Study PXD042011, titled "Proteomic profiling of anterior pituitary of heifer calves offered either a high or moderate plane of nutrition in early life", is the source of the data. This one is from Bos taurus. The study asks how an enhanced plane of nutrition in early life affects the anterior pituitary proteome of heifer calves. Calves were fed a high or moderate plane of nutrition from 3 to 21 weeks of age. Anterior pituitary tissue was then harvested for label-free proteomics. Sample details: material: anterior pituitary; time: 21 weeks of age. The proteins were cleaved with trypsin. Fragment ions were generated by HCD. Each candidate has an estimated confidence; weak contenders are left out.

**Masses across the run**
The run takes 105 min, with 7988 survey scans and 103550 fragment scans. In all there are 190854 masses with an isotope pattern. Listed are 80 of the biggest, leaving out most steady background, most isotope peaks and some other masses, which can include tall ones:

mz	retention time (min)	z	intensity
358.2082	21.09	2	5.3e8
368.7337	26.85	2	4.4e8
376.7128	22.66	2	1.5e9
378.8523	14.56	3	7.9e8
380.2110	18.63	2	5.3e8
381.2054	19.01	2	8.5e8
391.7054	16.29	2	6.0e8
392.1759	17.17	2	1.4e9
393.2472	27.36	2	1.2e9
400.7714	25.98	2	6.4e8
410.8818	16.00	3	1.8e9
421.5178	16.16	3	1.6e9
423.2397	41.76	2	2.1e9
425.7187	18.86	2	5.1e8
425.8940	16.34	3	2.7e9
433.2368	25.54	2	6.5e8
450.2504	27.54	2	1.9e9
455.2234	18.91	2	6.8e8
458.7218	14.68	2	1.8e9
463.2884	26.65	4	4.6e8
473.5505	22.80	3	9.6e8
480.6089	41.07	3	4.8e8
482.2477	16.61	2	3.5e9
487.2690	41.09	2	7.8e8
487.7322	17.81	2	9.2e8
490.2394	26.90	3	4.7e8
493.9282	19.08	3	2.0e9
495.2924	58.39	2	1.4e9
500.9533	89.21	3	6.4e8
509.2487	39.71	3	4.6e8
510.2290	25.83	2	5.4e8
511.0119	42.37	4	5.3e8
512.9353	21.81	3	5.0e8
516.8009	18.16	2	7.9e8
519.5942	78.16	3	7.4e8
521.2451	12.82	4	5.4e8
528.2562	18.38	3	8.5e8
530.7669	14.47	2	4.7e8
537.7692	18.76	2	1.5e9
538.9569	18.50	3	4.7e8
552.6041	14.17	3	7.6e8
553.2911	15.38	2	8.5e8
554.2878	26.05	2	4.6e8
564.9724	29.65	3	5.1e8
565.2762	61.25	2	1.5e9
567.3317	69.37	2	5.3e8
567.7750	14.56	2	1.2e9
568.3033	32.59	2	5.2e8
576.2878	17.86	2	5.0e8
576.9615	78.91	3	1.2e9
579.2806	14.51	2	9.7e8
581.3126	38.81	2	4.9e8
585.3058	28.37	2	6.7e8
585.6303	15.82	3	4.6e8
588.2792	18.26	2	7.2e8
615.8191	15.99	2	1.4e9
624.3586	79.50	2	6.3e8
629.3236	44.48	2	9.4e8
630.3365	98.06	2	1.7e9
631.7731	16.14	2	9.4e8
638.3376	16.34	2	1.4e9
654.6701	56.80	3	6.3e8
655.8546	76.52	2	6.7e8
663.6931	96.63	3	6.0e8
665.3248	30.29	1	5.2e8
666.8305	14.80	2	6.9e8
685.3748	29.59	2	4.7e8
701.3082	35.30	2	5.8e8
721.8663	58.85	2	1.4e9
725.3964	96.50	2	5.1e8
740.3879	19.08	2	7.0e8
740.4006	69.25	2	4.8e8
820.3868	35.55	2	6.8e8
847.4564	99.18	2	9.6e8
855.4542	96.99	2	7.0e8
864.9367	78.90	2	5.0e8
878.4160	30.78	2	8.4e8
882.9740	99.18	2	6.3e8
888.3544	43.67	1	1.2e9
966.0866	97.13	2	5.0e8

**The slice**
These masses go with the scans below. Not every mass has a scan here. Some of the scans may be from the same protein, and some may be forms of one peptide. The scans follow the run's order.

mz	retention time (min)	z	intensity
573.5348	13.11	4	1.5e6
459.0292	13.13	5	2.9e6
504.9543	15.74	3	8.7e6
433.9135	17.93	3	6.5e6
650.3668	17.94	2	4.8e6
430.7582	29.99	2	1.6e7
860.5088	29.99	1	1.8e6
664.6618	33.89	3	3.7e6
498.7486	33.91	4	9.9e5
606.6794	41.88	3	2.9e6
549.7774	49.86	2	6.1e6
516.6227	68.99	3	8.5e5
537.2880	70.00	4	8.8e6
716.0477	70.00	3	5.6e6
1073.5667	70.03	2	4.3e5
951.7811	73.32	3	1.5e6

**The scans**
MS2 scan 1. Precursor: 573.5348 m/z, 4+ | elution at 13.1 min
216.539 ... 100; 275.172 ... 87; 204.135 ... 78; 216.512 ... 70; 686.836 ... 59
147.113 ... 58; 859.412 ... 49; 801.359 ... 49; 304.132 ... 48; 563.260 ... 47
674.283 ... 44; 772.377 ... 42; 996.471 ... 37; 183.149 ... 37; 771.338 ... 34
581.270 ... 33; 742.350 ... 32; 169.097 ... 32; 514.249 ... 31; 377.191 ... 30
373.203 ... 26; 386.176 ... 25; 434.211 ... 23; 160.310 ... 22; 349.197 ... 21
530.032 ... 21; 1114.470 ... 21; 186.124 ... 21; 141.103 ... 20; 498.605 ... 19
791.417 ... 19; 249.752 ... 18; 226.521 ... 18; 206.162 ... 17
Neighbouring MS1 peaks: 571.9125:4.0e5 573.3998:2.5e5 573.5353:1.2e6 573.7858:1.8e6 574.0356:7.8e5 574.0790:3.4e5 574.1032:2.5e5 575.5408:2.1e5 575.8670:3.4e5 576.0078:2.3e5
Fragment ions:
147.113	y1
204.135	y2
275.172	y3
772.377	y8
859.412	y9
996.471	y10
686.836	y14²⁺
581.270	b5
791.417	b7
186.124	y2-H2O
742.350	y15-NH3²⁺
434.211	b4-H2O
563.260	b5-H2O
141.103	internal-PA-CO
169.097	internal-PA
377.191	internal-PAAH
Rank 1: EGKHEPLQPAAHHSAEPAEAGK
Probability correct: 0.90

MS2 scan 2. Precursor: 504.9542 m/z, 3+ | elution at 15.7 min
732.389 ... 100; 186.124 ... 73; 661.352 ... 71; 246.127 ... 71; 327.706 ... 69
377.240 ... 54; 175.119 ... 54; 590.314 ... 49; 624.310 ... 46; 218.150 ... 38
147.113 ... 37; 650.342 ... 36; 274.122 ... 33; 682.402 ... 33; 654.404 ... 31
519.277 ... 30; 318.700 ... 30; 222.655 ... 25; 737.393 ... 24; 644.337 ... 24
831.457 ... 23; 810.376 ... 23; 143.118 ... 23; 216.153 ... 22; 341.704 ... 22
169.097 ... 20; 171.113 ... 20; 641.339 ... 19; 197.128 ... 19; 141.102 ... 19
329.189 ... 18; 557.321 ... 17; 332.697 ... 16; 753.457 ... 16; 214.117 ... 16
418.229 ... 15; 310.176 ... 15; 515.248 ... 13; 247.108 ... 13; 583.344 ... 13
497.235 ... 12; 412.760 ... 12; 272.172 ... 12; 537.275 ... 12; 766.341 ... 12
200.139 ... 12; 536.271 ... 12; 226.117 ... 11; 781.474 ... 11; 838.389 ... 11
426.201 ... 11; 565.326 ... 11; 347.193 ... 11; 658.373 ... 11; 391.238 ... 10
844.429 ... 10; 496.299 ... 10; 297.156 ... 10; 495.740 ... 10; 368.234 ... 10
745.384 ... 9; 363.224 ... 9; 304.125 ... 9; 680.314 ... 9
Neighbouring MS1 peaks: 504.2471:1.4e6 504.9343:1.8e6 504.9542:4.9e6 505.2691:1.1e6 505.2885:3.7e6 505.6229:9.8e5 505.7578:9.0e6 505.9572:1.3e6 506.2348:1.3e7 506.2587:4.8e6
Fragment ions:
147.113	y1
218.150	y2
347.193	y3
418.229	y4
519.277	y5
590.314	y6
661.352	y7
732.389	y8
831.457	y9
496.299	b5
682.402	b7
341.704	b7²⁺
781.474	b8
391.238	b8²⁺
200.139	y2-H2O
565.326	b6-H2O
332.697	b7-H2O²⁺
654.404	a7
214.117	internal-AAA
Rank 1: GRKPGSVVAAATAEAK
Probability correct: 0.99

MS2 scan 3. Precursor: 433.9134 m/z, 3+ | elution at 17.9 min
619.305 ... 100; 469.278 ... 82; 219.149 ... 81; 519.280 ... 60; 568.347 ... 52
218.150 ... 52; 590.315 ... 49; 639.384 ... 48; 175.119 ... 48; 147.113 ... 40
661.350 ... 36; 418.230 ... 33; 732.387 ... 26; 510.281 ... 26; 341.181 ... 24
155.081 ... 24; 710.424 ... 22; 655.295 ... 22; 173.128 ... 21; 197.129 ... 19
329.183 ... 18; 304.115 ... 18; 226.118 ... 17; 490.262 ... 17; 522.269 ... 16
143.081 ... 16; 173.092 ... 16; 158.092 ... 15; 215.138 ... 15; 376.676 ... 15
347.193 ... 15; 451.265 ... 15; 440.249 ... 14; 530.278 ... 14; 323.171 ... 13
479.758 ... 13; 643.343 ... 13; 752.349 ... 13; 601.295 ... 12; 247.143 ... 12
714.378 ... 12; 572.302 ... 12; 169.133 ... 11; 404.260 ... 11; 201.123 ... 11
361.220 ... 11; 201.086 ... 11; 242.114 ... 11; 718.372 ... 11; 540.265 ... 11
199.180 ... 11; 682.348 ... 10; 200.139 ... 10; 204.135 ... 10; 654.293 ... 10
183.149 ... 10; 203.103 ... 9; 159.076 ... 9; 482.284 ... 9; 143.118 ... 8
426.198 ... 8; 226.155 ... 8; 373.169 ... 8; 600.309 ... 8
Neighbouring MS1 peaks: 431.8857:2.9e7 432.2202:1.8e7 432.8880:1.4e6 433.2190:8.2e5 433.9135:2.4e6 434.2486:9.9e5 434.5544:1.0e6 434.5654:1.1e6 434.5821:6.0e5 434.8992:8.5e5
Against scan 2, the neutral mass is about 213.12 Da lighter. The peaks in common include scan 2's y1, y2, y3, y4, y5, y6, y7 and y8. Moved by the same mass: scan 2's b7 to 469.278 (b5 here), b8 to 568.347 (b6 here).
Fragment ions:
147.113	y1
218.150	y2
347.193	y3
418.230	y4
519.280	y5
590.315	y6
661.350	y7
732.387	y8
226.155	b2
469.278	b5
568.347	b6
639.384	b7
710.424	b8
200.139	y2-H2O
201.123	y2-NH3
329.183	y3-H2O
572.302	y6-H2O
643.343	y7-H2O
714.378	y8-H2O
451.265	b5-H2O
143.081	internal-AA
155.081	internal-PG
173.092	internal-AT
201.086	internal-AE
242.114	internal-PGS
341.181	internal-PGSV
373.169	internal-ATAE
440.249	internal-PGSVV
Rank 1: KPGSVVAAATAEAK
Probability correct: 0.99
Further peaks fit a co-eluting peptide: FVEEVSR (2+), giving y1 175.119, b2 247.143, y3 361.220, y4 490.262, y5 619.305, y6 718.372

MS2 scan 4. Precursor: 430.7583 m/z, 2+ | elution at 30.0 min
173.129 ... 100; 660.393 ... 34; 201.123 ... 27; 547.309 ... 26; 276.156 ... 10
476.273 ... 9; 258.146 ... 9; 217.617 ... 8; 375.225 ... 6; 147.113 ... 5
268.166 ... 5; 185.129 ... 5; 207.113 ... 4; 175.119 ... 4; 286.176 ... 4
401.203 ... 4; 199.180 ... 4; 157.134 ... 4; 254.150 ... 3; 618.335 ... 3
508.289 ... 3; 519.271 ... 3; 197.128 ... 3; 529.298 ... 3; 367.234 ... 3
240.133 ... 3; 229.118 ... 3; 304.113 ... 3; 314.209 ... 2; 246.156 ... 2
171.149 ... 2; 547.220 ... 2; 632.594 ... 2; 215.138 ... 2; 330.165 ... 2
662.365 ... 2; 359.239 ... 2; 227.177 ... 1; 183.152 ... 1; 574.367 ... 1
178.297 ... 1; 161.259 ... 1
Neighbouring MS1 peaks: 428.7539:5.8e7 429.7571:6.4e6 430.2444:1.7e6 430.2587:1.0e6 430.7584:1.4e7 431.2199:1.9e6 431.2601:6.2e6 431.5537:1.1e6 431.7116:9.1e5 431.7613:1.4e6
Fragment ions:
147.113	y1
276.156	y2
375.225	y3
476.273	y4
547.309	y5
660.393	y6
201.123	b2
314.209	b3
258.146	y2-H2O
529.298	y5-H2O
367.234	b4-H2O
173.129	a2
157.134	internal-IA-CO
185.129	internal-IA
199.180	internal-LI-CO
227.177	internal-LI
229.118	internal-VE
268.166	internal-IAT-H2O
286.176	internal-IAT
330.165	internal-TVE
401.203	internal-ATVE
Rank 1: SLIATVEK
Probability correct: 0.99

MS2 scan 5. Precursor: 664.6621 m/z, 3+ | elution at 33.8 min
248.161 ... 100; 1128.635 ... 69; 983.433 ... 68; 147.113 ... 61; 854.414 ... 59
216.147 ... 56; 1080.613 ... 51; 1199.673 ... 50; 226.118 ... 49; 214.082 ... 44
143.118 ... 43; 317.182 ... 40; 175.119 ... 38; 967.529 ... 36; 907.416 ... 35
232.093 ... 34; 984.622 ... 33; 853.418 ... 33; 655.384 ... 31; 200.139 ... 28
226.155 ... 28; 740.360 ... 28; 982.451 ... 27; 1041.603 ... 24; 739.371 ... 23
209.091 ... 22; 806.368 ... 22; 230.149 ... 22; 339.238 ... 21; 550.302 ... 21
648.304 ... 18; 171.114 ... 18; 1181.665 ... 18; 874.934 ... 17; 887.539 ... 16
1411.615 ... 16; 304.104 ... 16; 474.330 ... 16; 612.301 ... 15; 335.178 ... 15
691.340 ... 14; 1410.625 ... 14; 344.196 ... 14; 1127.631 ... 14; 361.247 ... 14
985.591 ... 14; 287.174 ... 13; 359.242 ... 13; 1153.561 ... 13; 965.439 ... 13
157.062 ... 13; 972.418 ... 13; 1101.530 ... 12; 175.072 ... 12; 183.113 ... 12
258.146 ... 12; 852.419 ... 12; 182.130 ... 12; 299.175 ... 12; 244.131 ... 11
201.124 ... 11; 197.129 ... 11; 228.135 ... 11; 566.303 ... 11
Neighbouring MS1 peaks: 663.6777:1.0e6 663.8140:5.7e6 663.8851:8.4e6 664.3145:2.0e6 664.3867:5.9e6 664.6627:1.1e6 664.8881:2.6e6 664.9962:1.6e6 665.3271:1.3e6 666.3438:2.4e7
Fragment ions:
147.113	y1
691.340	y5
806.368	y6
907.416	y7
1410.625	y11
874.934	y14²⁺
244.131	b2
258.146	y2-NH3
226.118	b2-H2O
Rank 1: DKPKLPENYTDETWQK
Probability correct: 0.90

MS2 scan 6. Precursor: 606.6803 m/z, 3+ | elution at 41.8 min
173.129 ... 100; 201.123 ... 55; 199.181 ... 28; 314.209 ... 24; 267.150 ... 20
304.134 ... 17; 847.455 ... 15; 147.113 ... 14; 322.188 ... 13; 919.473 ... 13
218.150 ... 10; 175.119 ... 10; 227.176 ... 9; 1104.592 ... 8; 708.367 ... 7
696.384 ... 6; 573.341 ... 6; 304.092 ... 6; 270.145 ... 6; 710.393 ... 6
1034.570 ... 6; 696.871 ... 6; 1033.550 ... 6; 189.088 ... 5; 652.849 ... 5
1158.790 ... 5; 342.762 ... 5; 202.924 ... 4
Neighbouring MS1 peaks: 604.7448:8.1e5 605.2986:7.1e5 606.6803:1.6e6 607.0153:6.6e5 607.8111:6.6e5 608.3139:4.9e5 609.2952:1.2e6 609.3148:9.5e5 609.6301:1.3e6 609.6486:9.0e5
Fragment ions:
147.113	y1
218.150	y2
573.341	y6
710.393	y7
847.455	y8
1033.550	y10
1104.592	y11
652.849	y13²⁺
696.384	y14²⁺
201.123	b2
314.209	b3
173.129	a2
189.088	internal-ST
199.181	internal-IL-CO
227.176	internal-IL
Rank 1: SILISTVASVHHANGLAK
Probability correct: 0.99

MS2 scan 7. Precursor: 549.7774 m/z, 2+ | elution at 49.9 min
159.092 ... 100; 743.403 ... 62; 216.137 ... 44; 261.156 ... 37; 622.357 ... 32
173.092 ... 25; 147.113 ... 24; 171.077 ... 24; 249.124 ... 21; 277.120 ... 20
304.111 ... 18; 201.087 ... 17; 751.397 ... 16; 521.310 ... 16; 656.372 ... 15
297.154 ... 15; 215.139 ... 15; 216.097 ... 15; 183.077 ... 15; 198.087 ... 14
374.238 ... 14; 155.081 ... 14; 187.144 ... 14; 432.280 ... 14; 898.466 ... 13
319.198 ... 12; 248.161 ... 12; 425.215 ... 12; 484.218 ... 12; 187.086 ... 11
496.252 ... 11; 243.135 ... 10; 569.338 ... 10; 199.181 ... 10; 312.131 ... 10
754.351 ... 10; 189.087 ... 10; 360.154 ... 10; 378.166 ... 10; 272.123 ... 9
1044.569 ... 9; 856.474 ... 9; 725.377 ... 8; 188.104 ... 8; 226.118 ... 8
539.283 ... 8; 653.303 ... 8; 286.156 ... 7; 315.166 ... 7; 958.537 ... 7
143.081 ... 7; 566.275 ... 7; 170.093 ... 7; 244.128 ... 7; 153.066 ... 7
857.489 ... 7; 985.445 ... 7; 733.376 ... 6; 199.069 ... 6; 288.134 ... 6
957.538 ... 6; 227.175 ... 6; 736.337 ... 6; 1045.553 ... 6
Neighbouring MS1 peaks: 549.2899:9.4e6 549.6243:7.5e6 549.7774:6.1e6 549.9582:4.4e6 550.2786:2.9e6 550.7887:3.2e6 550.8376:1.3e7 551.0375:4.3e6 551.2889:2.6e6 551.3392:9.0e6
Fragment ions:
147.113	y1
261.156	y2
374.238	y3
521.310	y4
622.357	y5
751.397	y6
898.466	y7
201.087	b2
244.128	y2-NH3
183.077	b2-H2O
173.092	a2
360.154	internal-FET-H2O
378.166	internal-FET
Rank 1: EAFETFINK
Probability correct: 0.99

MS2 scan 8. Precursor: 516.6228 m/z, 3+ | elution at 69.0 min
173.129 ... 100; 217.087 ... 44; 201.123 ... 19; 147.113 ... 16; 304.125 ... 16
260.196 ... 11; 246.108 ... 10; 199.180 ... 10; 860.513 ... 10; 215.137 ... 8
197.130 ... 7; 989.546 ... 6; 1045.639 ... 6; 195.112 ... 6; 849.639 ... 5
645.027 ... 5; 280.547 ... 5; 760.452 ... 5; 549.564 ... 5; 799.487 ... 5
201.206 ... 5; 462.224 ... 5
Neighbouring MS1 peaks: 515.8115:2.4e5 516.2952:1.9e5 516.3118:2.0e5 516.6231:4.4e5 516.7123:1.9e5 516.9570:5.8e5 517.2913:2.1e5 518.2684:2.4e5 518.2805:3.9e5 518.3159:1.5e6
Fragment ions:
147.113	y1
260.196	y2
860.513	y7
989.546	y8
201.123	b2
173.129	a2
197.130	internal-TI-H2O
215.137	internal-TI
246.108	internal-SGT
Rank 1: SLSGTIETLKEELK
Probability correct: 0.90

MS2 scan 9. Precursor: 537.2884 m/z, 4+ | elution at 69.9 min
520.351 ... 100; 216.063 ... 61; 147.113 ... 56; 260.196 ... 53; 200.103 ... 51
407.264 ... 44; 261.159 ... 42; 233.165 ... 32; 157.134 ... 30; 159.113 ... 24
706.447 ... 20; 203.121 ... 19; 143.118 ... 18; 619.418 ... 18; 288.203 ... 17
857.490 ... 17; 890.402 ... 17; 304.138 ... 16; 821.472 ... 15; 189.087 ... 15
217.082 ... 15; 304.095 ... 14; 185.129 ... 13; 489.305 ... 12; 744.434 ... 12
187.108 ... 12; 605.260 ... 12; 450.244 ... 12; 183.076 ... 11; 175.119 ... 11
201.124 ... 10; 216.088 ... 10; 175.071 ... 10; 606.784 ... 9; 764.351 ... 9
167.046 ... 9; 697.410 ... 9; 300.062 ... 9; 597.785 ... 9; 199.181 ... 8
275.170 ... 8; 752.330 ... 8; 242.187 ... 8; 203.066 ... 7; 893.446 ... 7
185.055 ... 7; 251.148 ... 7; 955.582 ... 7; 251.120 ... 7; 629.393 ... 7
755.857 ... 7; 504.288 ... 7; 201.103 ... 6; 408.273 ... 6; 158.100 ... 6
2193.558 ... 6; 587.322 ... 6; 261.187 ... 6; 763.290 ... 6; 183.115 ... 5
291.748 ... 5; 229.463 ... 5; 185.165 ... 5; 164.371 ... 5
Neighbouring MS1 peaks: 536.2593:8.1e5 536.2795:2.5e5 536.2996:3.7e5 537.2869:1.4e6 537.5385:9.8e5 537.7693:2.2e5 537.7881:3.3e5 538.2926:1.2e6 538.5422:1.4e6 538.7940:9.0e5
Fragment ions:
147.113	y1
260.196	y2
407.264	y3
520.351	y4
619.418	y5
706.447	y6
821.472	y7
200.103	b2
450.244	b4
606.784	b10²⁺
242.187	y2-H2O
183.076	b2-NH3
597.785	b10-H2O²⁺
159.113	internal-SV-CO
175.071	internal-DS-CO
185.055	internal-DS-H2O
187.108	internal-SV
201.124	internal-SL
203.066	internal-DS
233.165	internal-LF-CO
251.148	internal-IH
261.159	internal-LF
Rank 1: AQIHQFREDSLDSVLFLK
Probability correct: 0.99

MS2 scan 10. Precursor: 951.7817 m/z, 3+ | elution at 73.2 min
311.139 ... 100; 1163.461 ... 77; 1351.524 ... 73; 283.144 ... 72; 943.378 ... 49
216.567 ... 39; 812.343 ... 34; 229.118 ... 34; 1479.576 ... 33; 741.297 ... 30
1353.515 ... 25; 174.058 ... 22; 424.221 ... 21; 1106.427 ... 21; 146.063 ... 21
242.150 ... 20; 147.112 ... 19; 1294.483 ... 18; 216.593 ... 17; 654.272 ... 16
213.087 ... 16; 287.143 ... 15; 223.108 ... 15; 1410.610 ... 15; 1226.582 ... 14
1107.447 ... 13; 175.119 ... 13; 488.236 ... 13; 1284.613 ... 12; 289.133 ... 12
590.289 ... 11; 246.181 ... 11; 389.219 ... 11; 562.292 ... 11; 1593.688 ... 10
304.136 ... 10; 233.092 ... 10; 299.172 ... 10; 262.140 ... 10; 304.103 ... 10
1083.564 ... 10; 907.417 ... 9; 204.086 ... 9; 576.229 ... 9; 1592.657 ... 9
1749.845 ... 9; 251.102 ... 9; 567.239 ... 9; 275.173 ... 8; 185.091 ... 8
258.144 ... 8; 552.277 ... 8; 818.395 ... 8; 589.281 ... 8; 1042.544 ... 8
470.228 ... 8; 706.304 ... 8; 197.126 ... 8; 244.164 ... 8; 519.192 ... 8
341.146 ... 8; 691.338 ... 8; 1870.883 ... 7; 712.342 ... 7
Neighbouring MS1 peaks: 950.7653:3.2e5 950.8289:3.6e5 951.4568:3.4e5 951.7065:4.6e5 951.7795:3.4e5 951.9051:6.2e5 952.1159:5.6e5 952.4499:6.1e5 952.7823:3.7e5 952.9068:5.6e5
Compared with scan 5, the neutral mass is about 861.36 Da heavier. The peaks in common include scan 5's y1, y5, y7 and y11.
Fragment ions:
147.112	y1
275.173	y2
562.292	y4
691.338	y5
907.417	y7
1410.610	y11
1226.582	y20²⁺
174.058	b1
287.143	b2
258.144	y2-NH3
146.063	a1
Rank 1: [+42.0106]-MIDPDFTDKPKLPENYTDETWQK
Probability correct: 0.90

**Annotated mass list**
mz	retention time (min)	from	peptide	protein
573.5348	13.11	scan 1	EGKHEPLQPAAHHSAEPAEAGK	MECP2
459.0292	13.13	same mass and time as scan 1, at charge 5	EGKHEPLQPAAHHSAEPAEAGK	MECP2
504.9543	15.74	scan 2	GRKPGSVVAAATAEAK	MECP2
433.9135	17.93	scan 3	KPGSVVAAATAEAK	MECP2
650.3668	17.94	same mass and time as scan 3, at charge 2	KPGSVVAAATAEAK	MECP2
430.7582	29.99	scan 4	SLIATVEK	CUL4B
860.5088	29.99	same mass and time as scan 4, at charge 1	SLIATVEK	CUL4B
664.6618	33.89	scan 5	DKPKLPENYTDETWQK	CUL4B
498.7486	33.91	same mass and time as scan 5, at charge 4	DKPKLPENYTDETWQK	CUL4B
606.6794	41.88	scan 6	SILISTVASVHHANGLAK	CUL4B
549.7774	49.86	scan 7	EAFETFINK	CUL4B
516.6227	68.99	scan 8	SLSGTIETLKEELK	UACA
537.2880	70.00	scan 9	AQIHQFREDSLDSVLFLK	CUL4B
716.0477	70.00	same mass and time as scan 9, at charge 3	AQIHQFREDSLDSVLFLK	CUL4B
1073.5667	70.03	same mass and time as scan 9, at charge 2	AQIHQFREDSLDSVLFLK	CUL4B
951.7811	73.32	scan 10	[+42.0106]-MIDPDFTDKPKLPENYTDETWQK	a variant or close relative of CUL4B

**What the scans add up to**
- Scans 1, 2 and 3: 3 peptides of Methyl-CpG-binding protein 2 (MECP2, A0AAA9TXS8). These scans cover residues 96-117 and 325-340 of its 542 residues.
- Scans 4, 5, 6, 7, 9 and 10: 6 peptides of Cullin-4B (CUL4B, A0A3Q1LKZ4) or of its close relatives.